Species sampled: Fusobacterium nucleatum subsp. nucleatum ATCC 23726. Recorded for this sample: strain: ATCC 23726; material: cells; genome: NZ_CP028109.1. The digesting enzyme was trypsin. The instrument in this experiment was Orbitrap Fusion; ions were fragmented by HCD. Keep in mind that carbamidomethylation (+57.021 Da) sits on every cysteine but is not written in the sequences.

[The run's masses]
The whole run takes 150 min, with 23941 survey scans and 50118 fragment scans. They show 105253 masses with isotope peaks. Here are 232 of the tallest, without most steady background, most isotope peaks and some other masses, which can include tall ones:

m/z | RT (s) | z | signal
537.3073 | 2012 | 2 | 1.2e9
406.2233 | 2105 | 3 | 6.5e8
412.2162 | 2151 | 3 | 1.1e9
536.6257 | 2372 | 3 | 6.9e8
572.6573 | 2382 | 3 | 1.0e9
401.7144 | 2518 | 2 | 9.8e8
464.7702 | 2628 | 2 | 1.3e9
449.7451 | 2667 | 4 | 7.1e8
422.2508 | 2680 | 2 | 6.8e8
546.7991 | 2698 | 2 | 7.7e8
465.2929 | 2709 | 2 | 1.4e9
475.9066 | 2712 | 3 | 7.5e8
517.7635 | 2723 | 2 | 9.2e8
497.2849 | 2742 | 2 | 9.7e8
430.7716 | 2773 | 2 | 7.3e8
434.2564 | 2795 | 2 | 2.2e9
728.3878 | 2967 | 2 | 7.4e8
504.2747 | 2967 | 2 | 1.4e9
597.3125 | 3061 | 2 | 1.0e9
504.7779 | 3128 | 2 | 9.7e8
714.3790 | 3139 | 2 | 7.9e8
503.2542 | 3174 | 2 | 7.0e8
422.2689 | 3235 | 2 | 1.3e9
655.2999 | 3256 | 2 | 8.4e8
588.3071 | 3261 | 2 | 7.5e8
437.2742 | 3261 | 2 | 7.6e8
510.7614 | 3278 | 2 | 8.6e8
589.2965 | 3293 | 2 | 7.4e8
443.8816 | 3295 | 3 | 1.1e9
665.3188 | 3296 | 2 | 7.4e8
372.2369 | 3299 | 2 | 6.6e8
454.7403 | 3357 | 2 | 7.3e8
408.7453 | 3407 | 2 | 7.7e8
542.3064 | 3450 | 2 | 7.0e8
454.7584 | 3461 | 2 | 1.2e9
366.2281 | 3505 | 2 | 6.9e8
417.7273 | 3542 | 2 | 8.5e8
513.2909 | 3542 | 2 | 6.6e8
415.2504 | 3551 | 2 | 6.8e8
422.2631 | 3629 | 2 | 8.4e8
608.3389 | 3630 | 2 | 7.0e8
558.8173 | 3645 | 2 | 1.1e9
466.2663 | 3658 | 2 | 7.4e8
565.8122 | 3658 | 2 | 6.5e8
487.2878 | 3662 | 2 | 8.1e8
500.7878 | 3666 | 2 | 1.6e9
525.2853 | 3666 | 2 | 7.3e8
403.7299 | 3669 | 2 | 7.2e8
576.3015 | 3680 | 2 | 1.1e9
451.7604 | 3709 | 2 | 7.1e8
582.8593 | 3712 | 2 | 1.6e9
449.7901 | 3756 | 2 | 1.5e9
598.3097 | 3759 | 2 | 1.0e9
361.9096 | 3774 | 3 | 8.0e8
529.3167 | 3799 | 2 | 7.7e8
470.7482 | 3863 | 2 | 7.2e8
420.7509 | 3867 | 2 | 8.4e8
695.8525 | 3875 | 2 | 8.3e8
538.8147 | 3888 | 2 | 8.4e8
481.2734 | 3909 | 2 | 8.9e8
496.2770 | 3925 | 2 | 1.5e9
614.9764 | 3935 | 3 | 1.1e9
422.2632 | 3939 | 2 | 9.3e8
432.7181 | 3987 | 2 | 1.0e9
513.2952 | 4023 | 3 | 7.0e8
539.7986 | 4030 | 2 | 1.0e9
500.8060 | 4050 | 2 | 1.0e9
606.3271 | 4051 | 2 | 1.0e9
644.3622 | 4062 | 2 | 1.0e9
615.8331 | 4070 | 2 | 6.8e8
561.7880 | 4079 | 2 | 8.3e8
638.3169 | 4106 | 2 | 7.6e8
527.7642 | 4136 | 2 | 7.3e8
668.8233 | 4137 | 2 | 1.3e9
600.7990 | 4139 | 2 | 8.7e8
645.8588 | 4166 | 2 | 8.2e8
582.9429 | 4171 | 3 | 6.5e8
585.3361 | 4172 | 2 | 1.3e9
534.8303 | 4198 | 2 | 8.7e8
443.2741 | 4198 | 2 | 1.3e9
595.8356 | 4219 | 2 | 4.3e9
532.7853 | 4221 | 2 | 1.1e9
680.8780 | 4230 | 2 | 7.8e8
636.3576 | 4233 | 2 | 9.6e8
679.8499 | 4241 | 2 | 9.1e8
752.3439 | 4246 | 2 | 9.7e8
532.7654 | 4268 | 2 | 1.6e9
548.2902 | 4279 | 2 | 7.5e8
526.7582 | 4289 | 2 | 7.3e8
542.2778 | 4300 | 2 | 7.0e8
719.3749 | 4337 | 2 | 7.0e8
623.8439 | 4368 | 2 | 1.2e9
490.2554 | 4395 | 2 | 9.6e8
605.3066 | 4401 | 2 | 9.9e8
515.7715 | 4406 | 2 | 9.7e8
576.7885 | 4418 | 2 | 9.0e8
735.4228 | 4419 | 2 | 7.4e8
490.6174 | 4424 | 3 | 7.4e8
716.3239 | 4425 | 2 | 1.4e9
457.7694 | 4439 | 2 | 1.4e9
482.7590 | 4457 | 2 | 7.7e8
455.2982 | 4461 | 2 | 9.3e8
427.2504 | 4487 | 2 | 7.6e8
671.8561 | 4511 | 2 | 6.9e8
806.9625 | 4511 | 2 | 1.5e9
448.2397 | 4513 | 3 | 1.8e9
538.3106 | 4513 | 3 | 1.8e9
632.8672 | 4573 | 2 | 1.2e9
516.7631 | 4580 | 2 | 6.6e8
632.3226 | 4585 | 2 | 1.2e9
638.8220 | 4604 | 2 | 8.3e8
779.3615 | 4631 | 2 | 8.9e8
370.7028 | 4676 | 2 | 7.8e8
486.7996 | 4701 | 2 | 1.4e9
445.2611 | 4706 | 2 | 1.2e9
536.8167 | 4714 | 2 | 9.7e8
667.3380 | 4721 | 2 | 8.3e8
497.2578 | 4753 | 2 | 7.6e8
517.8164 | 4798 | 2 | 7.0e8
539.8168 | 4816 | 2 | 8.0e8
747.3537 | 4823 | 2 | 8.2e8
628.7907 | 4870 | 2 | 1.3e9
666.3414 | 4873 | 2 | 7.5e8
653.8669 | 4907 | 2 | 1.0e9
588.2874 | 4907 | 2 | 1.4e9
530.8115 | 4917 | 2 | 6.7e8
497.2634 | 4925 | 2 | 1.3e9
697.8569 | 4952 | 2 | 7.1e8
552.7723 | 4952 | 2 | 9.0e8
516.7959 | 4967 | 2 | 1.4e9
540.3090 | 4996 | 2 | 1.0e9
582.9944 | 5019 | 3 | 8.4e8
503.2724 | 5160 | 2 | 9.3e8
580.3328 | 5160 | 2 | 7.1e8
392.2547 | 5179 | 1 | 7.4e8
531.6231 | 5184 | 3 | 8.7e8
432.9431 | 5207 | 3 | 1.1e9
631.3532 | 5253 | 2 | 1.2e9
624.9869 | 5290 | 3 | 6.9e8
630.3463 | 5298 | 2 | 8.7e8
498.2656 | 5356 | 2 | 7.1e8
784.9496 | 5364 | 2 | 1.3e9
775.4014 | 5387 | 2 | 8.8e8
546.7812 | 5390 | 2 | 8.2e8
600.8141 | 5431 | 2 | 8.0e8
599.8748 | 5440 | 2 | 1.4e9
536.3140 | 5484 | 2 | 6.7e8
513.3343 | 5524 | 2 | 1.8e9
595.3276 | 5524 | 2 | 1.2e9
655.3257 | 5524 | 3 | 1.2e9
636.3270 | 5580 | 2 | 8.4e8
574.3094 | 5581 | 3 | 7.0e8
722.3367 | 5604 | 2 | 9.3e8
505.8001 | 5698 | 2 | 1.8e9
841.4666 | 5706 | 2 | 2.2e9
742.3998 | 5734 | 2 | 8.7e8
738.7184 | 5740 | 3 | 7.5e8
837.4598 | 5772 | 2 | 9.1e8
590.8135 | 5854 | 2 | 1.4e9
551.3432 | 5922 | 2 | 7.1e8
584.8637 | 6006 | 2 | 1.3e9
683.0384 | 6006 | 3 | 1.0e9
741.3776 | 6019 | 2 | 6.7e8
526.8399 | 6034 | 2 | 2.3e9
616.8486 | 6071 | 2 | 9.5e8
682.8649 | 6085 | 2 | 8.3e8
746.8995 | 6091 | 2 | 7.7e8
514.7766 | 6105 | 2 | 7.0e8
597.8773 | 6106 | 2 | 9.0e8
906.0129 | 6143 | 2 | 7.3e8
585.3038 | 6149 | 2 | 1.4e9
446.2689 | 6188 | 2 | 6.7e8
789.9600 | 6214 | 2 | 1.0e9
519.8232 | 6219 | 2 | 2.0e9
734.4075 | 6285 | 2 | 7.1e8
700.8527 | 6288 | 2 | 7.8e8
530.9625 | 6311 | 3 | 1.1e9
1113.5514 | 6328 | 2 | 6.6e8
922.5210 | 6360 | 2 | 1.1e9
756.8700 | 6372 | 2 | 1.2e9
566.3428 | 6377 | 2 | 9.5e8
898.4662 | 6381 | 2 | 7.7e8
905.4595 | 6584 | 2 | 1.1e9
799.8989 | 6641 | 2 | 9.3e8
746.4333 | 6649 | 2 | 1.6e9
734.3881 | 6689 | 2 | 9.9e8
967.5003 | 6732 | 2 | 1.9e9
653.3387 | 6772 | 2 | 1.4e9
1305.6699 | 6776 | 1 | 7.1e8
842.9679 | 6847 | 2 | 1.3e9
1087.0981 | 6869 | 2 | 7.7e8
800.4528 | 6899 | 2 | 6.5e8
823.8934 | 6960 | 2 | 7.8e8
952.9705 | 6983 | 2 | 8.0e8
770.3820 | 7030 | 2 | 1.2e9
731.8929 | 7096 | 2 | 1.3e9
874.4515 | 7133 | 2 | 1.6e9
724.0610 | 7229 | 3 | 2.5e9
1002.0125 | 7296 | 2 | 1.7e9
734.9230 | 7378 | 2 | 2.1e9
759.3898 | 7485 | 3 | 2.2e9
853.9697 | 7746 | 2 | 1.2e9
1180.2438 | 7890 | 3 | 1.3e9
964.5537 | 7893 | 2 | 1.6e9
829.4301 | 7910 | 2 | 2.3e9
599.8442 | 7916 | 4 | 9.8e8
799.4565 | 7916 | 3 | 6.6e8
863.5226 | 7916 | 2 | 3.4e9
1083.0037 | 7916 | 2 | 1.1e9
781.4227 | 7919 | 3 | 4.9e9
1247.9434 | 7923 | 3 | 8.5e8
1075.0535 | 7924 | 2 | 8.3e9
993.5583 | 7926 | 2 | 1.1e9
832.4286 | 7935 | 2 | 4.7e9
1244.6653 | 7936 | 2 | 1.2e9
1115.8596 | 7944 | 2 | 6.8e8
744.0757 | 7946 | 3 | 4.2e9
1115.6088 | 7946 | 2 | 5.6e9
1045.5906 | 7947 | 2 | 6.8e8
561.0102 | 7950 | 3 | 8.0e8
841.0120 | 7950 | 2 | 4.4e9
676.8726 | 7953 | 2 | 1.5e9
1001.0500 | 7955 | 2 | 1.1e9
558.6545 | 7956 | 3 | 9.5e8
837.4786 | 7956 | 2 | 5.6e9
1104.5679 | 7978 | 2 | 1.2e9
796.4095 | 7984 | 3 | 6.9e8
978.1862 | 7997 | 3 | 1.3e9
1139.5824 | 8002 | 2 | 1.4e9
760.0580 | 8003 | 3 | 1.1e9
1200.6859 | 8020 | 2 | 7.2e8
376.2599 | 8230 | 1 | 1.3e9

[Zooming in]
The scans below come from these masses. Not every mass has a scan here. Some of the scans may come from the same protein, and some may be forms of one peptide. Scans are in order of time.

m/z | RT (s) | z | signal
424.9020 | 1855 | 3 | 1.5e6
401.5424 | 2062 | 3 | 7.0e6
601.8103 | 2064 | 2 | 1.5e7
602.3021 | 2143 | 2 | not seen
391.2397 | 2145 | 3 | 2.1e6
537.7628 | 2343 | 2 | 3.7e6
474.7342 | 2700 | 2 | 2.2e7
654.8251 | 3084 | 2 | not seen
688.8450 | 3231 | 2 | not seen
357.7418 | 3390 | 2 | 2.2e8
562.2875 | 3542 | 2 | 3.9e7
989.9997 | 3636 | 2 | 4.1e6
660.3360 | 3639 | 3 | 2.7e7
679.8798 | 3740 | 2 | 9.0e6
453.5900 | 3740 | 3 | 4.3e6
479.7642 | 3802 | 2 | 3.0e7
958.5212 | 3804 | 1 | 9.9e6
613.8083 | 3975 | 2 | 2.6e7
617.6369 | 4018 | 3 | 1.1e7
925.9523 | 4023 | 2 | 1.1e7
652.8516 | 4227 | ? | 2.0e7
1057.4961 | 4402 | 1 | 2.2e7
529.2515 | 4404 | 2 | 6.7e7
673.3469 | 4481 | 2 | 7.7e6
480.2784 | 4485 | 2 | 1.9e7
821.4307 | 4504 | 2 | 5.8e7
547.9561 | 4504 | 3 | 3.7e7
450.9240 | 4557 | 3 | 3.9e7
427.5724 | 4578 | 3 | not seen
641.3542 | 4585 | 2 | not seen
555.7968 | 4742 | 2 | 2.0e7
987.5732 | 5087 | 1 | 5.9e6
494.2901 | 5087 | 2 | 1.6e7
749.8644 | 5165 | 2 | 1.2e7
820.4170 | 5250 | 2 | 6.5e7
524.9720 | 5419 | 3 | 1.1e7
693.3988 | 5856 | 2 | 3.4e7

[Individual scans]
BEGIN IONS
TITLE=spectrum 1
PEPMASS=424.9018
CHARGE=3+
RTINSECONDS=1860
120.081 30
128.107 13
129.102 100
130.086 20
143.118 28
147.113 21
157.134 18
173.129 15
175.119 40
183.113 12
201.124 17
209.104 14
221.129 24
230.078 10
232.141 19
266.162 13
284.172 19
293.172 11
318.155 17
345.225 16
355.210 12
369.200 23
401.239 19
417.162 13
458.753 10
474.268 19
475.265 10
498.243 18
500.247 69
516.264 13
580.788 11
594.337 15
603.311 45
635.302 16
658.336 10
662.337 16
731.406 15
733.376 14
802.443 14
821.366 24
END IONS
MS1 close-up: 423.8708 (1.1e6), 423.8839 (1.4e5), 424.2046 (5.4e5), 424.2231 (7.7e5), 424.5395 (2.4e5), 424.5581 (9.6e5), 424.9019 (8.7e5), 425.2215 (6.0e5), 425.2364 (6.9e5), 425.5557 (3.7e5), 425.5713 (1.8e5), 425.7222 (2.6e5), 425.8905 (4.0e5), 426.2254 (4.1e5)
Fragment assignments: 175.119 is y(1)+ +R, 232.141 is y(2)+ +G, 345.225 is y(3)+ +L, 474.268 is y(4)+ +E, 603.311 is y(5)+ +E, 731.406 is y(6)+ +K, 802.443 is y(7)+ +A, 516.264 is y(9)++ +ND
Potential peptides: {"IKNDAKEELGR": "98%"}
Another precursor seems to contribute: VTTFGEHEHGR/3 at m/z 423.87, with 201.124 is b(2)+, 369.200 is y(3)+, 498.243 is y(4)+, 635.302 is b(6)+, 821.366 is y(7)+

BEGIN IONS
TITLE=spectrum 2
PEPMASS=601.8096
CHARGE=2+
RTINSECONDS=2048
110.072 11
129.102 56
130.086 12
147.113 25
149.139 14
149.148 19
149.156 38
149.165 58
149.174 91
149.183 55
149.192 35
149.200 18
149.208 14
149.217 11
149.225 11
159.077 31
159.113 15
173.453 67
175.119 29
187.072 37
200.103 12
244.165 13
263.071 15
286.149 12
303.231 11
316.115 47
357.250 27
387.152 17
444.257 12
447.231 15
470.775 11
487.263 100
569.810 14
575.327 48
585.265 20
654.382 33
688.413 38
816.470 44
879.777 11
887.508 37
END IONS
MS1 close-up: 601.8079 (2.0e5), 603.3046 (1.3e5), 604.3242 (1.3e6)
Fragment assignments: 147.113 is y(1)+ +K, 575.327 is y(5)+, 688.413 is y(6)+ +I, 816.470 is y(7)+ +Q, 887.508 is y(8)+ +A, 444.257 is y(8)++, 187.072 is b(2)+ +DA, 316.115 is b(3)+ +E, 387.152 is b(4)+ +A, 129.102 is y(1)-H2O+, 130.086 is y(1)-NH3+, 159.077 is a(2)+
Potential peptides: {"DAEAQINASRK": "99%"}

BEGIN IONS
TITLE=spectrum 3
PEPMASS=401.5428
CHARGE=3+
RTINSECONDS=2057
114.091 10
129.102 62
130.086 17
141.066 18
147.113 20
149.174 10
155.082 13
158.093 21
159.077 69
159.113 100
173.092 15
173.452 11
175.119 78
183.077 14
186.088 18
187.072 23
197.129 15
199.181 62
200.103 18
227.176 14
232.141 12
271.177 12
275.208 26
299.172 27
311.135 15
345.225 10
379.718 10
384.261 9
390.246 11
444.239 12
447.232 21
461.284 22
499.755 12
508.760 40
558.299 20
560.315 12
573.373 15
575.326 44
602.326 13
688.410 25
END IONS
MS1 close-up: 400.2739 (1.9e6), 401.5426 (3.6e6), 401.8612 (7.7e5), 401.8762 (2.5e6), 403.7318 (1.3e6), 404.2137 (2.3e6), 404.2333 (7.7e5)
The same neutral mass as scan 2, in a different charge state and at about the same time. Shared peaks include that scan's b(2)+, y(1)+, y(5)+ and y(6)+.
Fragment assignments: 147.113 is y(1)+ +K, 390.246 is y(3)+ +SR, 461.284 is y(4)+ +A, 575.326 is y(5)+ +N, 688.410 is y(6)+ +I, 187.072 is b(2)+ +DA, 129.102 is y(1)-H2O+, 130.086 is y(1)-NH3+, 558.299 is y(5)-NH3+, 159.077 is a(2)+, 299.172 is internal INA
Potential peptides: {"DAEAQINASRK": "99%"}

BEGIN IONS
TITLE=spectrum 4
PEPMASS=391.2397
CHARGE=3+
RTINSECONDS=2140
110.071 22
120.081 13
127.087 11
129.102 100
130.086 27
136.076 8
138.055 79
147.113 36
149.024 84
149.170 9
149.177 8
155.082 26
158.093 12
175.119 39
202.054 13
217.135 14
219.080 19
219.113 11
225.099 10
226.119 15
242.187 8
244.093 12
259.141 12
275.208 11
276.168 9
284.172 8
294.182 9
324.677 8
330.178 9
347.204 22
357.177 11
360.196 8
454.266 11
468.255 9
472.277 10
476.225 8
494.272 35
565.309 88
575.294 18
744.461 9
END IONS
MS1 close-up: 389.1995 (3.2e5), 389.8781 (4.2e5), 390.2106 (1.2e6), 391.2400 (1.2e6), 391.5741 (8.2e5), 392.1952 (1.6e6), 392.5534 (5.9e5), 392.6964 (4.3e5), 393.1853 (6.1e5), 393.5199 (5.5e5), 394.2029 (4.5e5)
Fragment assignments: 147.113 is y(1)+ +K, 275.208 is y(2)+ +K, 744.461 is y(6)+, 129.102 is y(1)-H2O+, 130.086 is y(1)-NH3+
Potential peptides: {"IADKNEILKK": "75%", "ALKDLENIKK": "15%"}

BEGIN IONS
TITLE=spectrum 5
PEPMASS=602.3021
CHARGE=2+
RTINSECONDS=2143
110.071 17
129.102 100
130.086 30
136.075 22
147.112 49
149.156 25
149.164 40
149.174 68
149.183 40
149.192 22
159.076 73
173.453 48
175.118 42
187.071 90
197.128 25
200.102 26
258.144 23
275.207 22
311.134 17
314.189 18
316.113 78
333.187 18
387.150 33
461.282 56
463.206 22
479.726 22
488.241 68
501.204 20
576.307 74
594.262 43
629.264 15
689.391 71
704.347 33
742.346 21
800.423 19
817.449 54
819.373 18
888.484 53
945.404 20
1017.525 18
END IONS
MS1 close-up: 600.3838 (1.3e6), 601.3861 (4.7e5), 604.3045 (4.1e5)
Against scan 3, the neutral mass is about 0.98 Da heavier. The peaks in common include that scan's b(2)+, y(1)+ and y(4)+. Shifted by that mass: that scan's y(5)+ to 576.307, y(6)+ to 689.391.
Fragment assignments: 147.112 is y(1)+ +K, 461.282 is y(4)+ +ASR, 576.307 is y(5)+ +N[+0.9840], 689.391 is y(6)+ +I, 817.449 is y(7)+ +Q, 888.484 is y(8)+ +A, 1017.525 is y(9)+ +E, 187.071 is b(2)+ +DA, 316.113 is b(3)+ +E, 387.150 is b(4)+ +A, 129.102 is y(1)-H2O+, 130.086 is y(1)-NH3+, 800.423 is y(7)-NH3+, 159.076 is a(2)+, 200.102 is internal AQ
Potential peptides: {"DAEAQIN[+0.9840]ASRK": "99%"}

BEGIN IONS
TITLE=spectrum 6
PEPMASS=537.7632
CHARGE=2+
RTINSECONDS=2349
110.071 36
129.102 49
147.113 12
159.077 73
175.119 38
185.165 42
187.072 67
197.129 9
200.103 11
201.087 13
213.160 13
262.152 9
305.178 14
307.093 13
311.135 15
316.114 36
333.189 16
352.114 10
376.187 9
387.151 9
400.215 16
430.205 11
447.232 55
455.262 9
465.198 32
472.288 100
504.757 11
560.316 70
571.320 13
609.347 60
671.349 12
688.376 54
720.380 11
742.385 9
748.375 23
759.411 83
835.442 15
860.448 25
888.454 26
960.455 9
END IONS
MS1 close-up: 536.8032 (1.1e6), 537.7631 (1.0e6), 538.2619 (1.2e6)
Relative to scan 2, this peptide measures about 128.09 Da lighter. Shared peaks include that scan's b(2)+, b(3)+ and b(4)+. Moved by the same mass: scan 2's y(5)+ to 447.232 (y(4)+ here), y(6)+ to 560.316 (y(5)+ here), y(7)+ to 688.376 (y(6)+ here), y(8)+ to 759.411 (y(7)+ here).
Fragment assignments: 175.119 is y(1)+ +R, 262.152 is y(2)+ +S, 333.189 is y(3)+ +A, 447.232 is y(4)+ +N, 560.316 is y(5)+ +I, 688.376 is y(6)+ +Q, 759.411 is y(7)+ +A, 888.454 is y(8)+ +E, 187.072 is b(2)+ +DA, 316.114 is b(3)+ +E, 387.151 is b(4)+ +A, 430.205 is y(4)-NH3+, 671.349 is y(6)-NH3+, 742.385 is y(7)-NH3+, 159.077 is a(2)+, 200.103 is internal AQ, 201.087 is internal AE
Potential peptides: {"DAEAQINASR": "99%"}

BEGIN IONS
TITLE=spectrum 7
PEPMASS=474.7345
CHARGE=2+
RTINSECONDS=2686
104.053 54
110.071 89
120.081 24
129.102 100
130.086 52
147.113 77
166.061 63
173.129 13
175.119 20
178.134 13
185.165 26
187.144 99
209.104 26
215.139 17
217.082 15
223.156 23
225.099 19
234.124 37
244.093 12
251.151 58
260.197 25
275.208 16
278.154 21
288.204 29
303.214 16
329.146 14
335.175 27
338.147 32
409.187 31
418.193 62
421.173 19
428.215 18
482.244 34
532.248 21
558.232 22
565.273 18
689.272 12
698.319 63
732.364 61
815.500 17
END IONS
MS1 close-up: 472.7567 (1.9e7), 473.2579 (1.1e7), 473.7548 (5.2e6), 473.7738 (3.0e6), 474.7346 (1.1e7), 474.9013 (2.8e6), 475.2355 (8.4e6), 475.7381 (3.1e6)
Fragment assignments: 147.113 is y(1)+ +K, 278.154 is y(2)+ +M, 335.175 is y(3)+ +G, 482.244 is y(4)+ +F, 698.319 is y(6)+ +SE, 418.193 is y(7)++ +H, 251.151 is b(2)+ +IH, 129.102 is y(1)-H2O+, 130.086 is y(1)-NH3+, 409.187 is y(7)-H2O++, 223.156 is a(2)+, 217.082 is internal SE, 225.099 is internal HS, 421.173 is internal SEFG, 104.053 is Imm-M, 110.071 is Imm-H, 120.081 is Imm-F
Potential peptides: {"IHSEFGMK": "99%"}

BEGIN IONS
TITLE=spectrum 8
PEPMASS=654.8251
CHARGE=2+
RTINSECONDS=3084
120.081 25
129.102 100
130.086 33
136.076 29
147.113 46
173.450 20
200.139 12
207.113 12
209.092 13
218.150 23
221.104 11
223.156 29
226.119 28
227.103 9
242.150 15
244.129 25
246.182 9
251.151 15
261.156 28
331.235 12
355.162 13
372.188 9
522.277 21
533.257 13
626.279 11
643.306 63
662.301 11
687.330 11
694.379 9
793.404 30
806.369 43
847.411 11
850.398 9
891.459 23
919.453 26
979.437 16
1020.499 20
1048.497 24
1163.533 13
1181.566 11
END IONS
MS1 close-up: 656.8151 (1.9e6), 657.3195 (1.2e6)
Fragment assignments: 147.113 is y(1)+ +K, 261.156 is y(2)+ +N, 643.306 is b(5)+, 806.369 is b(6)+ +Y, 919.453 is b(7)+ +L, 1048.497 is b(8)+ +E, 129.102 is y(1)-H2O+, 130.086 is y(1)-NH3+, 244.129 is y(2)-NH3+, 372.188 is y(3)-H2O+, 626.279 is b(5)-NH3+, 891.459 is a(7)+, 1020.499 is a(8)+, 136.076 is Imm-Y
Potential peptides: {"RIEEDYLENK": "99%"}
Another precursor seems to contribute: KDEGSVAYEIAK/2 at m/z 655.33, with 218.150 is y(2)+, 331.235 is y(3)+, 687.330 is b(7)+, 694.379 is y(6)+, 850.398 is b(8)+, 979.437 is b(9)+, 1181.566 is y(11)+

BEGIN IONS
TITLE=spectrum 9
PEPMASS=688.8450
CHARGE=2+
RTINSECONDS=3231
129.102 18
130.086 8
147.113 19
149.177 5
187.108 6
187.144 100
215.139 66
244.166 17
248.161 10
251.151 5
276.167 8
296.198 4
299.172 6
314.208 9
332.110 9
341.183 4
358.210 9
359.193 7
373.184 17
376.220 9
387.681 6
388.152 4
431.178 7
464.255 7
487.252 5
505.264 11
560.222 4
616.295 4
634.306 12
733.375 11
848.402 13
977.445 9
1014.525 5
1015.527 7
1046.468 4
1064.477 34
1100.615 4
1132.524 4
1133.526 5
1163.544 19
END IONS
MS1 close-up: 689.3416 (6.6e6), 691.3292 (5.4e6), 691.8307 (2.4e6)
Fragment assignments: 147.113 is y(1)+ +K, 129.102 is y(1)-H2O+, 130.086 is y(1)-NH3+
Potential peptides: {"DNNTVNLEAMKK": "60%", "other": "40%"}

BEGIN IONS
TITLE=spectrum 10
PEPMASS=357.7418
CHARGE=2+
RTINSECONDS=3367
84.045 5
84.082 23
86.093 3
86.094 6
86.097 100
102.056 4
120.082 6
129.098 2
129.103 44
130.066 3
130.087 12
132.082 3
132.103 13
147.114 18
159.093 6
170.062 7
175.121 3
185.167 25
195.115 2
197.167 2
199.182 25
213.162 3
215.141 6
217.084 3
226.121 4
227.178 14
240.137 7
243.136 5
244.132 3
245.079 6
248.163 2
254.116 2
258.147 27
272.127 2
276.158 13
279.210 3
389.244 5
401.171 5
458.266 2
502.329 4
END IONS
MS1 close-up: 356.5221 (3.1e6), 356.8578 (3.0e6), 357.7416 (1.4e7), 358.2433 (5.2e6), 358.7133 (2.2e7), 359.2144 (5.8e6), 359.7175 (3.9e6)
Fragment assignments: -
Potential peptides: not identified

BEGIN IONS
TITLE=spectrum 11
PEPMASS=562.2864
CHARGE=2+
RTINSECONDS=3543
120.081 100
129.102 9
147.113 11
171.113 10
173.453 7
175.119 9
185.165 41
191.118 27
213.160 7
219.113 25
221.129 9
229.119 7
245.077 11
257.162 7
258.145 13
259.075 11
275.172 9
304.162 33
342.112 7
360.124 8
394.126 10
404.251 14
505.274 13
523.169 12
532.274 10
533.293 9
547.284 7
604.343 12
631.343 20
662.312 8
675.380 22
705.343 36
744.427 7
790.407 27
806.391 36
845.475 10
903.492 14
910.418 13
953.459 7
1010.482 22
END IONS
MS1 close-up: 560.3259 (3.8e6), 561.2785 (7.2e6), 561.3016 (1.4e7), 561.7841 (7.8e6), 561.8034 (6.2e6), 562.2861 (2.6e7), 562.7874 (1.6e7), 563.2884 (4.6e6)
Fragment assignments: 147.113 is y(1)+ +K, 404.251 is y(4)+ +TGV, 533.293 is y(5)+ +E, 705.343 is y(7)+ +GD, 806.391 is y(8)+ +T, 953.459 is y(9)+ +F, 1010.482 is y(10)+ +G, 171.113 is b(2)+ +LG, 129.102 is y(1)-H2O+, 258.145 is y(5)-H2O++, 120.081 is Imm-F
Potential peptides: {"LGFTGDETGVK": "99%"}
Another precursor seems to contribute: FALDAVSDRK/2 at m/z 561.30, with 219.113 is b(2)+, 505.274 is y(4)+, 604.343 is y(5)+, 675.380 is y(6)+, 790.407 is y(7)+, 903.492 is y(8)+

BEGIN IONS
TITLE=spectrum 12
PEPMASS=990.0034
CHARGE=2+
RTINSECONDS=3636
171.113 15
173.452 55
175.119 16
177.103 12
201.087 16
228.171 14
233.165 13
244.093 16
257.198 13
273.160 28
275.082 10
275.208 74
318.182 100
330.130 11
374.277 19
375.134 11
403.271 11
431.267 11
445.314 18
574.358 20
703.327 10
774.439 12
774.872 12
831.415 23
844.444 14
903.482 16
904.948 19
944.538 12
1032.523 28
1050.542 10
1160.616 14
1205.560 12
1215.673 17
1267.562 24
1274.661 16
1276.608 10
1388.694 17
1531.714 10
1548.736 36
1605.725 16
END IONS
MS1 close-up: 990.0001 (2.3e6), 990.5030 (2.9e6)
Fragment assignments: 275.208 is y(2)+ +KK, 374.277 is y(3)+ +V, 445.314 is y(4)+ +A, 574.358 is y(5)+ +E, 774.439 is y(7)+ +AE, 903.482 is y(8)+ +E, 1032.523 is y(9)+ +E, 1160.616 is y(10)+ +K, 1274.661 is y(11)+ +N, 1388.694 is y(12)+ +N, 1548.736 is y(13)+ +C, 774.872 is y(13)++, 831.415 is y(14)++ +L, 904.948 is y(15)++ +F, 171.113 is b(2)+ +GL, 318.182 is b(3)+ +F, 431.267 is b(4)+ +L, 1205.560 is b(10)+, 1276.608 is b(11)+ +A, 703.327 is b(12)++ +E, 1605.725 is b(14)+ +EA, 257.198 is y(2)-H2O+, 1531.714 is y(13)-NH3+, 403.271 is a(4)+, 201.087 is internal EA, 228.171 is internal VK, 275.082 is internal CN, 330.130 is internal EEA
Potential peptides: {"GLFLCNNKEEAEEAVKK": "99%"}

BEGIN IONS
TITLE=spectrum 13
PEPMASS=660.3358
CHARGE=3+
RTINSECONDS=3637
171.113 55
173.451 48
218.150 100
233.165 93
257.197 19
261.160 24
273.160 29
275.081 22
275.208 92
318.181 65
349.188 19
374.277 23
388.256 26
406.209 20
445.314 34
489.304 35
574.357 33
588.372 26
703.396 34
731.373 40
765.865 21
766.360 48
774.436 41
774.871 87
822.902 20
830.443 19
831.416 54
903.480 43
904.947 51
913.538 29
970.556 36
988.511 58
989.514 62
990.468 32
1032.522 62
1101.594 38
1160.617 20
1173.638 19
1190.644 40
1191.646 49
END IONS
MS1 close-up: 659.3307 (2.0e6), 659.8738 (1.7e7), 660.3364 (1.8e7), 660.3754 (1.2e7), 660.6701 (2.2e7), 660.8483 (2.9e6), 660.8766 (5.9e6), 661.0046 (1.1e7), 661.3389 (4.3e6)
The same neutral mass as scan 12, in a different charge state and at about the same time. The peaks in common include that scan's y(5)+, y(7)+, y(8)+, y(9)+, y(10)+, y(13)++, y(14)++ and y(15)++.
Fragment assignments: 275.208 is y(2)+ +KK, 374.277 is y(3)+ +V, 445.314 is y(4)+ +A, 574.357 is y(5)+ +E, 703.396 is y(6)+ +E, 774.436 is y(7)+ +A, 903.480 is y(8)+ +E, 1032.522 is y(9)+ +E, 1160.617 is y(10)+ +K, 774.871 is y(13)++ +CNN, 831.416 is y(14)++ +L, 904.947 is y(15)++ +F, 171.113 is b(2)+ +GL, 318.181 is b(3)+ +F, 257.197 is y(2)-H2O+, 765.865 is y(13)-H2O++, 766.360 is y(13)-NH3++, 822.902 is y(14)-NH3++, 233.165 is internal LF-CO, 261.160 is internal LF, 275.081 is internal CN
Potential peptides: {"GLFLCNNKEEAEEAVKK": "99%"}
Another precursor seems to contribute: KGYGPEVVTGIAK/2 at m/z 659.87, with 218.150 is y(2)+, 349.188 is b(3)+, 388.256 is y(4)+, 406.209 is b(4)+, 489.304 is y(5)+, 588.372 is y(6)+, 731.373 is b(7)+, 830.443 is b(8)+, 913.538 is y(9)+, 970.556 is y(10)+, 988.511 is b(10)+, 1101.594 is b(11)+, 1190.644 is y(12)+

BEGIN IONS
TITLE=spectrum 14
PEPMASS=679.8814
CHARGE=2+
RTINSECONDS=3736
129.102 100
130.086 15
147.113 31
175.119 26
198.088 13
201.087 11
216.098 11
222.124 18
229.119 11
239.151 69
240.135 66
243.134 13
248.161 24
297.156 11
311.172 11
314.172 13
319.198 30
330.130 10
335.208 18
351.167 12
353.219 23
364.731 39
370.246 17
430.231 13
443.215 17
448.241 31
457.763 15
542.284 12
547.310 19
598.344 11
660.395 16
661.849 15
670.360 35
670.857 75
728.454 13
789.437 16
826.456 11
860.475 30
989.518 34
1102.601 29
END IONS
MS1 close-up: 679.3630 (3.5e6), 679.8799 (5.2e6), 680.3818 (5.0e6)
Fragment assignments: 147.113 is y(1)+ +K, 248.161 is y(2)+ +T, 319.198 is y(3)+ +A, 448.241 is y(4)+ +E, 547.310 is y(5)+ +V, 660.395 is y(6)+ +L, 789.437 is y(7)+ +E, 860.475 is y(8)+ +A, 989.518 is y(9)+ +E, 1102.601 is y(10)+ +I, 370.246 is b(3)+ +QKI, 129.102 is y(1)-H2O+, 130.086 is y(1)-NH3+, 430.231 is y(4)-H2O+, 239.151 is b(2)-H2O+, 240.135 is b(2)-NH3+, 353.219 is b(3)-NH3+, 201.087 is internal EA, 229.119 is internal VE, 243.134 is internal IE, 314.172 is internal IEA, 330.130 is internal EAE, 443.215 is internal IEAE
Potential peptides: {"QKIEAELVEATK": "99%"}

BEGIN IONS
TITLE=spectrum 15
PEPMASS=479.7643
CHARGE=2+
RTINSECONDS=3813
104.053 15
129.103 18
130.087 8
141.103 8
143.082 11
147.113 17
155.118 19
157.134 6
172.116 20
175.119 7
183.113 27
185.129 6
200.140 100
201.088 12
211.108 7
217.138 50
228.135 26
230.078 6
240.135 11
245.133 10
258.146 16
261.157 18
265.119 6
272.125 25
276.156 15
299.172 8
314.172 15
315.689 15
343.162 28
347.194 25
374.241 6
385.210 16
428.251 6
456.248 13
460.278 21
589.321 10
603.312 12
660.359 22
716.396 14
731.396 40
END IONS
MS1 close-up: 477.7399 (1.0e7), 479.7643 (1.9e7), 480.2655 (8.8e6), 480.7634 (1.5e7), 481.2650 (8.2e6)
Fragment assignments: 147.113 is y(1)+ +K, 276.156 is y(2)+ +E, 347.194 is y(3)+ +A, 460.278 is y(4)+ +L, 589.321 is y(5)+ +E, 660.359 is y(6)+ +A, 731.396 is y(7)+ +A, 228.135 is b(2)+ +NL, 299.172 is b(3)+ +A, 129.103 is y(1)-H2O+, 130.087 is y(1)-NH3+, 258.146 is y(2)-H2O+, 211.108 is b(2)-NH3+, 200.140 is a(2)+, 143.082 is internal AA, 157.134 is internal LA-CO, 185.129 is internal LA, 201.088 is internal AE, 272.125 is internal AAE, 314.172 is internal AEL, 385.210 is internal LAAE
Potential peptides: {"NLAAELAEK": "99%"}

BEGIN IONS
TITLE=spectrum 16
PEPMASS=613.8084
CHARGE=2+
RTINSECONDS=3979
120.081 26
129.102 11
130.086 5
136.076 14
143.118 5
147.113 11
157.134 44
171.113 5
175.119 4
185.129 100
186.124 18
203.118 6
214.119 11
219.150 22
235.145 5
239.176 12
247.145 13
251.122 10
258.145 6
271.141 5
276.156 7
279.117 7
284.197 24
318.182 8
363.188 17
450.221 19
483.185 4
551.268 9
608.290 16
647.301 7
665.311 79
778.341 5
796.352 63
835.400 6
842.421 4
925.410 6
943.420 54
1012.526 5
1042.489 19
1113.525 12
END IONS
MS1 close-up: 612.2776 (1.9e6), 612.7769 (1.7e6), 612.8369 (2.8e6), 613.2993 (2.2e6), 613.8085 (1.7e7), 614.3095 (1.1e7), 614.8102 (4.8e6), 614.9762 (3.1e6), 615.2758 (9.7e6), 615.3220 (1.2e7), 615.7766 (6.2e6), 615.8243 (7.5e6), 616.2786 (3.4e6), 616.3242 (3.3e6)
Fragment assignments: 147.113 is y(1)+ +K, 276.156 is y(2)+ +E, 363.188 is y(3)+ +S, 450.221 is y(4)+ +S, 551.268 is y(5)+ +T, 608.290 is y(6)+ +G, 665.311 is y(7)+ +G, 796.352 is y(8)+ +M, 943.420 is y(9)+ +F, 1042.489 is y(10)+ +V, 1113.525 is y(11)+ +A, 185.129 is b(2)+ +IA, 284.197 is b(3)+ +V, 129.102 is y(1)-H2O+, 130.086 is y(1)-NH3+, 258.145 is y(2)-H2O+, 647.301 is y(7)-H2O+, 778.341 is y(8)-H2O+, 925.410 is y(9)-H2O+, 157.134 is a(2)+, 143.118 is internal AV-CO, 171.113 is internal AV, 219.150 is internal VF-CO, 247.145 is internal VF, 251.122 is internal FM-CO, 279.117 is internal FM, 318.182 is internal AVF, 120.081 is Imm-F
Potential peptides: {"IAVFMGGTSSEK": "99%"}

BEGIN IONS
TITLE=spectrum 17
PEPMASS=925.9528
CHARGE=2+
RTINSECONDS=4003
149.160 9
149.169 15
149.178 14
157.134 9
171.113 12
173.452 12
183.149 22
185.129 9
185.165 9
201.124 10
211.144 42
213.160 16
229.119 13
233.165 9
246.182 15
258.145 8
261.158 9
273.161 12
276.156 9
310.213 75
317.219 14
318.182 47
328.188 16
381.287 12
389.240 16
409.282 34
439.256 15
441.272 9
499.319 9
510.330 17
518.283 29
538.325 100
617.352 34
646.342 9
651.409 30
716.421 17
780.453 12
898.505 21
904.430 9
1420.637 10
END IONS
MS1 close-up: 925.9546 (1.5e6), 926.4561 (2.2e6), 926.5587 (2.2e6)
Compared with scan 13, the neutral mass is about 128.09 Da lighter. Recurring here: scan 13's b(2)+ and b(3)+. Shifted by that mass: scan 13's y(3)+ to 246.182 (y(2)+ here), y(4)+ to 317.219 (y(3)+ here), y(7)+ to 646.342 (y(6)+ here), y(9)+ to 904.430 (y(8)+ here).
Fragment assignments: 246.182 is y(2)+ +VK, 317.219 is y(3)+ +A, 646.342 is y(6)+ +AEE, 904.430 is y(8)+ +EE, 1420.637 is y(12)+, 171.113 is b(2)+ +GL, 318.182 is b(3)+ +F
Potential peptides: {"GLFLCNNKEEAEEAVK": "90%"}

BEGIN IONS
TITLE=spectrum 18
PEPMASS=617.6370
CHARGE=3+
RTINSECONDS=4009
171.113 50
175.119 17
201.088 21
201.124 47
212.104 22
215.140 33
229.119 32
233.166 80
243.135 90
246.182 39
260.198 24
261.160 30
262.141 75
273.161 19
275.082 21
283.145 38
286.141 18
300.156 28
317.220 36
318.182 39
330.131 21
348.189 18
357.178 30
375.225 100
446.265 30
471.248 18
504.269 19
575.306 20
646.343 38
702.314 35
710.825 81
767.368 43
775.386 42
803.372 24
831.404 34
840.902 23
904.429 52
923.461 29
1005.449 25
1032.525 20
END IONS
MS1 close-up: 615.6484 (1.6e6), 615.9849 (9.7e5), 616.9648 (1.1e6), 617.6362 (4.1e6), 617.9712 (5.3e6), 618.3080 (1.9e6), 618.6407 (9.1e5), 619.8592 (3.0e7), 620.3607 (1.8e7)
Same neutral mass as scan 17, at another charge and at about the same time. Recurring here: scan 17's b(2)+, b(3)+, y(2)+, y(3)+, y(6)+ and y(8)+.
Fragment assignments: 246.182 is y(2)+ +VK, 317.220 is y(3)+ +A, 446.265 is y(4)+ +E, 575.306 is y(5)+ +E, 646.343 is y(6)+ +A, 775.386 is y(7)+ +E, 904.429 is y(8)+ +E, 1032.525 is y(9)+ +K, 710.825 is y(12)++ +CNN, 767.368 is y(13)++ +L, 840.902 is y(14)++ +F, 171.113 is b(2)+ +GL, 318.182 is b(3)+ +F, 803.372 is b(14)++, 702.314 is y(12)-NH3++, 300.156 is internal EAV, 330.131 is internal EEA
Potential peptides: {"GLFLCNNKEEAEEAVK": "99%"}

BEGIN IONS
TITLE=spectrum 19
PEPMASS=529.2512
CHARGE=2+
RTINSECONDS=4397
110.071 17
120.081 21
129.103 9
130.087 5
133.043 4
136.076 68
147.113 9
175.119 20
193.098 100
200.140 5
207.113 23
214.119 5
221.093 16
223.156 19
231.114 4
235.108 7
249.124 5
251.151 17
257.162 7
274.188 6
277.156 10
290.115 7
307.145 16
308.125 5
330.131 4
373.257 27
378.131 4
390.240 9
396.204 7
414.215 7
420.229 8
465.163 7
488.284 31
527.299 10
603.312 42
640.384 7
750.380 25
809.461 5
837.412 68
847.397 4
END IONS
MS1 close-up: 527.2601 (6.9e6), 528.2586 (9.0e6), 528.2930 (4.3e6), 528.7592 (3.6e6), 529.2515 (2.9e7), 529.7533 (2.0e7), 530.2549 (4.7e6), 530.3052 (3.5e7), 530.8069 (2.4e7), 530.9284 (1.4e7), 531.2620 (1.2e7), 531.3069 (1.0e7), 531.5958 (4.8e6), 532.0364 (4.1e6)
Fragment assignments: 175.119 is y(1)+ +R, 274.188 is y(2)+ +V, 373.257 is y(3)+ +V, 488.284 is y(4)+ +D, 603.312 is y(5)+ +D, 750.380 is y(6)+ +F, 837.412 is y(7)+ +S, 221.093 is b(2)+ +GY, 308.125 is b(3)+ +S, 257.162 is y(2)-NH3+, 290.115 is b(3)-H2O+, 193.098 is a(2)+, 207.113 is internal SF-CO, 235.108 is internal SF, 330.131 is internal DDV, 378.131 is internal FDD, 465.163 is internal SFDD, 120.081 is Imm-F, 136.076 is Imm-Y
Potential peptides: {"GYSFDDVVR": "99%"}

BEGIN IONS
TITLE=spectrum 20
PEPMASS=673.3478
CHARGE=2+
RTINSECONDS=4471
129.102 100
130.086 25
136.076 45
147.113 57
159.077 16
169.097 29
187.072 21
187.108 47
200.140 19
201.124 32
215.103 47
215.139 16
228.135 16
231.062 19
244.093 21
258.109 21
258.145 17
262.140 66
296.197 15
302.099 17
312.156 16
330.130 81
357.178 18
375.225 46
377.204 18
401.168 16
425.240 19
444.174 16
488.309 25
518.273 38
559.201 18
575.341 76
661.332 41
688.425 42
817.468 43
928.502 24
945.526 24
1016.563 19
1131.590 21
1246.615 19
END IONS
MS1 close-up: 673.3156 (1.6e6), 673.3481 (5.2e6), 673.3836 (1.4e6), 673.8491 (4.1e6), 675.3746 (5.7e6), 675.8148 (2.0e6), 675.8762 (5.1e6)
Fragment assignments: 147.113 is y(1)+ +K, 262.140 is y(2)+ +D, 375.225 is y(3)+ +I, 488.309 is y(4)+ +L, 575.341 is y(5)+ +S, 688.425 is y(6)+ +I, 817.468 is y(7)+ +E, 945.526 is y(8)+ +Q, 1016.563 is y(9)+ +A, 1131.590 is y(10)+ +D, 1246.615 is y(11)+ +D, 215.103 is b(2)+ +VD, 330.130 is b(3)+ +D, 401.168 is b(4)+ +A, 129.102 is y(1)-H2O+, 130.086 is y(1)-NH3+, 928.502 is y(8)-NH3+, 187.108 is a(2)+, 159.077 is internal DA-CO, 187.072 is internal DA, 201.124 is internal IS, 231.062 is internal DD, 258.109 is internal QE, 302.099 is internal DDA, 444.174 is internal DAQE
Potential peptides: {"VDDAQEISLIDK": "99%"}

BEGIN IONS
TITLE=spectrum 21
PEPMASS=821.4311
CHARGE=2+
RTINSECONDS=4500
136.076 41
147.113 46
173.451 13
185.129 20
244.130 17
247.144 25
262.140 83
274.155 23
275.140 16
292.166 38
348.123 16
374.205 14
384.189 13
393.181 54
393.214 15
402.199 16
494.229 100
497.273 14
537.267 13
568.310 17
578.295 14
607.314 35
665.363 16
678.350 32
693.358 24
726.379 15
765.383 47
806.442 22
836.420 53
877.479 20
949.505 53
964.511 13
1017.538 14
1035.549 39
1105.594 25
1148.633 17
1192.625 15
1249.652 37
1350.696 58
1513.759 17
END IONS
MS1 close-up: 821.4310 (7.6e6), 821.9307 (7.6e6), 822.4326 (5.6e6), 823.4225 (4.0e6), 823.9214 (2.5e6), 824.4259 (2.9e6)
Fragment assignments: 147.113 is y(1)+ +K, 262.140 is y(2)+ +D, 393.181 is y(3)+ +M, 494.229 is y(4)+ +T, 607.314 is y(5)+ +I, 678.350 is y(6)+ +A, 765.383 is y(7)+ +S, 836.420 is y(8)+ +A, 949.505 is y(9)+ +L, 1105.594 is y(11)+ +GV, 1192.625 is y(12)+ +S, 1249.652 is y(13)+ +G, 1350.696 is y(14)+ +T, 1513.759 is y(15)+ +Y, 292.166 is b(2)+ +KY, 393.214 is b(3)+ +T, 537.267 is b(5)+ +GS, 693.358 is b(7)+ +GV, 806.442 is b(8)+ +L, 877.479 is b(9)+ +A, 964.511 is b(10)+ +S, 1035.549 is b(11)+ +A, 1148.633 is b(12)+ +I, 244.130 is y(2)-H2O+, 274.155 is b(2)-H2O+, 275.140 is b(2)-NH3+, 1017.538 is b(11)-H2O+, 665.363 is a(7)+, 185.129 is internal LA, 348.123 is internal TMD, 136.076 is Imm-Y
Potential peptides: {"KYTGSGVLASAITMDK": "99%"}

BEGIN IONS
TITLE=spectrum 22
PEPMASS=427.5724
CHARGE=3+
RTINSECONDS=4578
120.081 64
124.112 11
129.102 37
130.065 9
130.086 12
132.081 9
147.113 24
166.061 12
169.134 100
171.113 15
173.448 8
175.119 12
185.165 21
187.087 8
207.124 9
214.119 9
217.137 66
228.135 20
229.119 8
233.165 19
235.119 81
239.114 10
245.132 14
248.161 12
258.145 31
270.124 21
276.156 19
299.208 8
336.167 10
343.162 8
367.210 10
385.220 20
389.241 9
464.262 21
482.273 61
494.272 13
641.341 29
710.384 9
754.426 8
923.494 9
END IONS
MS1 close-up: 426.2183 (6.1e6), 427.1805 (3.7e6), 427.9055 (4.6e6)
Fragment assignments: 147.113 is y(1)+ +K, 248.161 is y(2)+ +T, 385.220 is y(3)+ +H, 482.273 is y(4)+ +P, 710.384 is y(6)+ +EV, 923.494 is y(9)+ +GGV, 245.132 is b(2)+ +LM, 129.102 is y(1)-H2O+, 130.086 is y(1)-NH3+, 367.210 is y(3)-H2O+, 464.262 is y(4)-H2O+, 217.137 is a(2)+, 214.119 is internal GGV, 228.135 is internal LGG, 336.167 is internal PHT, 343.162 is internal GGVE
Potential peptides: {"LMLGGVEVPHTK": "99%"}

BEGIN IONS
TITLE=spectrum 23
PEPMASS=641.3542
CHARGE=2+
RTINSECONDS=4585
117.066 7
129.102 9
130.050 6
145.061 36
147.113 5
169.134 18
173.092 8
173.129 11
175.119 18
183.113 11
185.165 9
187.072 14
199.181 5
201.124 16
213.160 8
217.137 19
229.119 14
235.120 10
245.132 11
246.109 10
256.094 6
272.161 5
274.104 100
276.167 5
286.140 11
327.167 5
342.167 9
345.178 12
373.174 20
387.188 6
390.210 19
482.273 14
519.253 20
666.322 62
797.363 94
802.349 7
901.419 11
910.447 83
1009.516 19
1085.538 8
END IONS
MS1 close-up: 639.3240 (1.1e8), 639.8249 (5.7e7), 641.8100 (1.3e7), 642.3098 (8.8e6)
Fragment assignments: 147.113 is y(1)+ +K, 482.273 is y(4)+ +PHT, 245.132 is b(2)+ +LM, 129.102 is y(1)-H2O+, 217.137 is a(2)+
Potential peptides: {"LMLGGVEVPHTK isolated at M+1": "45%", "other": "55%"}

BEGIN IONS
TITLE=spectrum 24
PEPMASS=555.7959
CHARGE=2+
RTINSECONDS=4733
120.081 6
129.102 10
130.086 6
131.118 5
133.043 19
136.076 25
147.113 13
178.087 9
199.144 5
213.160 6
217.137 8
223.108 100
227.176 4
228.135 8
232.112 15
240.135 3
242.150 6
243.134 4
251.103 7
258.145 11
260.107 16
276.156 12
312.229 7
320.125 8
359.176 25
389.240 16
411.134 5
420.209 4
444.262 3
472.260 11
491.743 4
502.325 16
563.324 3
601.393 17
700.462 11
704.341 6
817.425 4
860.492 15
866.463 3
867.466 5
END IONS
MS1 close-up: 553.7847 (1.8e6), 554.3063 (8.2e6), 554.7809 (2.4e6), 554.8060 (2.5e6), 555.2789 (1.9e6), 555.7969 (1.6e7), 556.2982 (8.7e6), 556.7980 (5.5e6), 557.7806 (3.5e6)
Fragment assignments: 147.113 is y(1)+ +K, 276.156 is y(2)+ +E, 389.240 is y(3)+ +L, 502.325 is y(4)+ +L, 601.393 is y(5)+ +V, 700.462 is y(6)+ +V, 860.492 is y(7)+ +C, 251.103 is b(2)+ +SY, 411.134 is b(3)+ +C, 129.102 is y(1)-H2O+, 130.086 is y(1)-NH3+, 258.145 is y(2)-H2O+, 704.341 is b(6)-H2O+, 817.425 is b(7)-H2O+, 223.108 is a(2)+, 199.144 is internal VV, 213.160 is internal VL, 227.176 is internal LL, 232.112 is internal CV-CO, 243.134 is internal LE, 260.107 is internal CV, 312.229 is internal VVL, 359.176 is internal CVV, 472.260 is internal CVVL, 133.043 is Imm-C(cam), 136.076 is Imm-Y
Potential peptides: {"SYCVVLLEK": "99%"}

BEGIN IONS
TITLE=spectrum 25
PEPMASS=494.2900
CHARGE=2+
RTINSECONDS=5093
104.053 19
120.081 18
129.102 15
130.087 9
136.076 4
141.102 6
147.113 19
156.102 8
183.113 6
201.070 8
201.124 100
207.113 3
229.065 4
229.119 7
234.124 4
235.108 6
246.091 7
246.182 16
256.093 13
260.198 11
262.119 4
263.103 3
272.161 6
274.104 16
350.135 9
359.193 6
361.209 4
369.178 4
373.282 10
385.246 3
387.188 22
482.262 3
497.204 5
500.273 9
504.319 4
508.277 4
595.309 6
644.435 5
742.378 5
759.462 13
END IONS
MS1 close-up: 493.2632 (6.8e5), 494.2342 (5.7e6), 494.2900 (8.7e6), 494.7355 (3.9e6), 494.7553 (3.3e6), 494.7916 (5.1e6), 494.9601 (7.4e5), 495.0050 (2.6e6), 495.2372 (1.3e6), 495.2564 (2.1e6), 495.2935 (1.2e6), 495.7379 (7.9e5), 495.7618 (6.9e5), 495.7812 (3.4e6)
Fragment assignments: 147.113 is y(1)+ +K, 260.198 is y(2)+ +L, 373.282 is y(3)+ +L, 644.435 is y(6)+ +SAI, 759.462 is y(7)+ +D, 229.119 is b(2)+ +DI, 129.102 is y(1)-H2O+, 130.087 is y(1)-NH3+, 201.124 is a(2)+, 256.093 is internal DSA-H2O, 272.161 is internal SAI, 274.104 is internal DSA, 385.246 is internal SAIL, 387.188 is internal IDSA
Potential peptides: {"DIDSAILLK": "99%"}
Another precursor seems to contribute: MNFSFDVK/2 at m/z 494.23, with 246.091 is b(2)+, 246.182 is y(2)+, 361.209 is y(3)+, 508.277 is y(4)+, 595.309 is y(5)+, 742.378 is y(6)+

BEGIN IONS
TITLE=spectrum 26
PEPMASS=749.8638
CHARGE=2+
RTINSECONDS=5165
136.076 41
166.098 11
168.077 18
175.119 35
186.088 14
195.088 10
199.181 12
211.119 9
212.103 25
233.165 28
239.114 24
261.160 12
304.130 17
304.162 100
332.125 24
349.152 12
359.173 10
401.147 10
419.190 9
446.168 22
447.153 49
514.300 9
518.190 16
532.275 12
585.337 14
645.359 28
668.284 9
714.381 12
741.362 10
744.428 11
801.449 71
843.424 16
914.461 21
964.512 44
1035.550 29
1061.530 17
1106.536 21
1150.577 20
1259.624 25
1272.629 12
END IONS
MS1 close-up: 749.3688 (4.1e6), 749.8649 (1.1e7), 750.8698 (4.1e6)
Fragment assignments: 175.119 is y(1)+ +R, 304.162 is y(2)+ +E, 419.190 is y(3)+ +D, 532.275 is y(4)+ +L, 645.359 is y(5)+ +I, 744.428 is y(6)+ +V, 801.449 is y(7)+ +G, 964.512 is y(8)+ +Y, 1035.550 is y(9)+ +A, 1150.577 is y(10)+ +D, 186.088 is b(2)+ +QG, 349.152 is b(3)+ +Y, 168.077 is b(2)-H2O+, 332.125 is b(3)-NH3+, 446.168 is b(4)-H2O+, 447.153 is b(4)-NH3+, 518.190 is b(5)-NH3+, 136.076 is Imm-Y
Potential peptides: {"QGYDAYGVILDER": "99%"}
Another precursor seems to contribute: IIPNFAEEAPIER/2 at m/z 749.90, with 514.300 is y(4)+, 585.337 is b(5)+, 714.381 is y(6)+, 843.424 is y(7)+, 914.461 is b(8)+, 1061.530 is y(9)+, 1272.629 is y(11)+

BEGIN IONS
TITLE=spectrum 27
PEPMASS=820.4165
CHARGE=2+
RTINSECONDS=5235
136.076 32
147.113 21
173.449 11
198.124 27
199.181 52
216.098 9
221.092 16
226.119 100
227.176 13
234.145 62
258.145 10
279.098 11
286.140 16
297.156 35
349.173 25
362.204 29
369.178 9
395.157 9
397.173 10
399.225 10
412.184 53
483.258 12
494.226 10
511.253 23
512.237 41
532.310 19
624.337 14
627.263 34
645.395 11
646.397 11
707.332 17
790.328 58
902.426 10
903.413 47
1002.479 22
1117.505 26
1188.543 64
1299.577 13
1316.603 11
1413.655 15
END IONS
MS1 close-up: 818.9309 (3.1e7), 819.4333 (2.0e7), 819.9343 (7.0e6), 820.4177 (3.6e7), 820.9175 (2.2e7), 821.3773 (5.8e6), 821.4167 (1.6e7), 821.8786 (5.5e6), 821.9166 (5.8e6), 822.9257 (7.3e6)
Fragment assignments: 147.113 is y(1)+ +K, 234.145 is y(2)+ +S, 349.173 is y(3)+ +D, 512.237 is y(4)+ +Y, 627.263 is y(5)+ +D, 790.328 is y(6)+ +Y, 903.413 is y(7)+ +L, 1002.479 is y(8)+ +V, 1117.505 is y(9)+ +D, 1188.543 is y(10)+ +A, 1316.603 is y(11)+ +Q, 1413.655 is y(12)+ +P, 707.332 is y(12)++, 227.176 is b(2)+ +II, 494.226 is y(4)-H2O+, 1299.577 is y(11)-NH3+, 199.181 is a(2)+, 198.124 is internal PQ-CO, 226.119 is internal PQ, 279.098 is internal YD, 286.140 is internal ADV, 297.156 is internal PQA, 399.225 is internal ADVL, 412.184 is internal PQAD, 511.253 is internal PQADV, 624.337 is internal PQADVL, 136.076 is Imm-Y
Potential peptides: {"IIPQADVLYDYDSK": "99%"}

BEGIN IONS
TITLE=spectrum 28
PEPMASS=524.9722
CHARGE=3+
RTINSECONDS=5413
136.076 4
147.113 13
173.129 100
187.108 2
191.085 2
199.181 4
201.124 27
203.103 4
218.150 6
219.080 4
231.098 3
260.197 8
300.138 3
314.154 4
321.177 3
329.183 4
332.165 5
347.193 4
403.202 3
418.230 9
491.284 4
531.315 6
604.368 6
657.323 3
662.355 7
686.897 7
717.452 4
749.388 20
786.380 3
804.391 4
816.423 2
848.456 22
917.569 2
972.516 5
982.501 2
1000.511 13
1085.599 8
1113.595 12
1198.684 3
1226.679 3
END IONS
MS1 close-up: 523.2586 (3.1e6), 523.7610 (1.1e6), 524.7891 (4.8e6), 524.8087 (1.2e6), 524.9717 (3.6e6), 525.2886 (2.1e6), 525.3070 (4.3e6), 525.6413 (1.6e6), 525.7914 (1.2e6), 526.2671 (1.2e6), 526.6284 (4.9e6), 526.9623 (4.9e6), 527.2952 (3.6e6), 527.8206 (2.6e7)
Fragment assignments: 147.113 is y(1)+ +K, 260.197 is y(2)+ +I, 686.897 is y(11)++, 201.124 is b(2)+ +TV, 173.129 is a(2)+
Potential peptides: {"TVEEIERFPVIIK": "40%", "other": "60%"}

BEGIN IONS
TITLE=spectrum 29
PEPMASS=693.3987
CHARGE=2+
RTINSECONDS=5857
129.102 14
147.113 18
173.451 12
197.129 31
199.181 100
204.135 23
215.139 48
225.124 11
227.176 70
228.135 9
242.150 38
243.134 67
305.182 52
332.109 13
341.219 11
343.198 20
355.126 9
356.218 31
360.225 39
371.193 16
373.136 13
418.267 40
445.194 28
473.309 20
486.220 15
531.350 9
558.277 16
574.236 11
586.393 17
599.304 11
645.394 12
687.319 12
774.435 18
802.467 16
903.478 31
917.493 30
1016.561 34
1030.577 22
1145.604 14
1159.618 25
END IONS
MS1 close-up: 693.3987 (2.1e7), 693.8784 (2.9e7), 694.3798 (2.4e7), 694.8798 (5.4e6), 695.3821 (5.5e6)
Fragment assignments: 147.113 is y(1)+ +K, 360.225 is y(3)+ +NV, 473.309 is y(4)+ +I, 586.393 is y(5)+ +L, 802.467 is y(7)+ +SE, 917.493 is y(8)+ +D, 1030.577 is y(9)+ +I, 1159.618 is y(10)+ +E, 227.176 is b(2)+ +IL, 356.218 is b(3)+ +E, 129.102 is y(1)-H2O+, 343.198 is y(3)-NH3+, 199.181 is a(2)+, 332.109 is internal DSE, 341.219 is internal LIN, 445.194 is internal EIDS
Potential peptides: {"ILEIDSELINVK": "99%"}
Another precursor seems to contribute: GALELEENILTGK/2 at m/z 693.88, with 204.135 is y(2)+, 242.150 is b(3)+, 305.182 is y(3)+, 371.193 is b(4)+, 418.267 is y(4)+, 531.350 is y(5)+, 645.394 is y(6)+, 774.435 is y(7)+, 903.478 is y(8)+, 1016.561 is y(9)+, 1145.604 is y(10)+

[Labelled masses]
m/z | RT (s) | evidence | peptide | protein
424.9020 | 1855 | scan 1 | IKNDAKEELGR | atpF
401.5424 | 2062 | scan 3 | DAEAQINASRK | atpF
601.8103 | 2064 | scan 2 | DAEAQINASRK | atpF
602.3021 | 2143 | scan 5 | DAEAQIN[+0.9840]ASRK | atpF
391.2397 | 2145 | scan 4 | IADKNEILKK (uncertain) | Polysaccharide deacetylase (D5RFT0), if the peptide is right
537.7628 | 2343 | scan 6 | DAEAQINASR | atpF
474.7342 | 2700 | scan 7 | IHSEFGMK | ddl
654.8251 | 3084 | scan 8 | RIEEDYLENK | Polysaccharide deacetylase (D5RFT0)
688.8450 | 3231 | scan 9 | DNNTVNLEAMKK (uncertain) | Polysaccharide deacetylase (D5RFT0), if the peptide is right
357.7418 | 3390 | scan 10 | unassigned | -
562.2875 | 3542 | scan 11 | LGFTGDETGVK | ispF
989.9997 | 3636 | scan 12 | GLFLCNNKEEAEEAVKK | ddl
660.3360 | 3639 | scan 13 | GLFLCNNKEEAEEAVKK | ddl
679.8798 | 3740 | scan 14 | QKIEAELVEATK | atpF
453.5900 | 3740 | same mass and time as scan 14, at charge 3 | QKIEAELVEATK | atpF
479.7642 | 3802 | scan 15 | NLAAELAEK | atpF
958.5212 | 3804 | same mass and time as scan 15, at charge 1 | NLAAELAEK | atpF
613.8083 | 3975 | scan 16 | IAVFMGGTSSEK | ddl
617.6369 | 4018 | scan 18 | GLFLCNNKEEAEEAVK | ddl
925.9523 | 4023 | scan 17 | GLFLCNNKEEAEEAVK | ddl
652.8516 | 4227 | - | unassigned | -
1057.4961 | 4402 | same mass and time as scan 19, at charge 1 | GYSFDDVVR | ddl
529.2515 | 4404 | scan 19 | GYSFDDVVR | ddl
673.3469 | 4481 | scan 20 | VDDAQEISLIDK | atpF
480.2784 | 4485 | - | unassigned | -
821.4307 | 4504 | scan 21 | KYTGSGVLASAITMDK | ddl
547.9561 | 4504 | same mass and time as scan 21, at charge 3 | KYTGSGVLASAITMDK | ddl
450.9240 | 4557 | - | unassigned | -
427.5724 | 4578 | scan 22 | LMLGGVEVPHTK | ispF
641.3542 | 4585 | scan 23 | LMLGGVEVPHTK isolated at M+1 (only a guess) | ispF, if the peptide is right
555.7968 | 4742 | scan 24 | SYCVVLLEK | ispF
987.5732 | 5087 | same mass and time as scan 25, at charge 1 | DIDSAILLK | ispF
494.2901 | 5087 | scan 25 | DIDSAILLK | ispF
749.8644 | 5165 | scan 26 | QGYDAYGVILDER | ddl
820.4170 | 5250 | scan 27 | IIPQADVLYDYDSK | ddl
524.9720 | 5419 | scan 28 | TVEEIERFPVIIK (only a guess) | a variant or close relative of ddl, if the peptide is right
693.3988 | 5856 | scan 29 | ILEIDSELINVK | ispF

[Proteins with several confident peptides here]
- Scans 1, 2, 3, 5, 6, 14, 15 and 20: 6 peptides of ATP synthase subunit b (atpF, Q8RGD8). These scans cover residues 41-52, 63-73, 115-125, 129-137 and 143-154 of its 163 residues.
- Scans 7, 12, 13, 16, 17, 18, 19, 21, 26 and 27: 8 peptides of D-alanine--D-alanine ligase (ddl, Q8RDQ4). These scans cover residues 3-14, 31-43, 81-96, 137-153, 183-196, 225-232 and 271-279 of its 287 residues. Scan 28 may belong here too.
- Scans 11, 22, 24, 25 and 29: 5 peptides of 2-C-methyl-D-erythritol 2,4-cyclodiphosphate synthase (ispF, D5RFR2). These scans cover residues 19-30, 71-79, 120-131 and 138-157 of its 164 residues. Scan 23 may belong here too.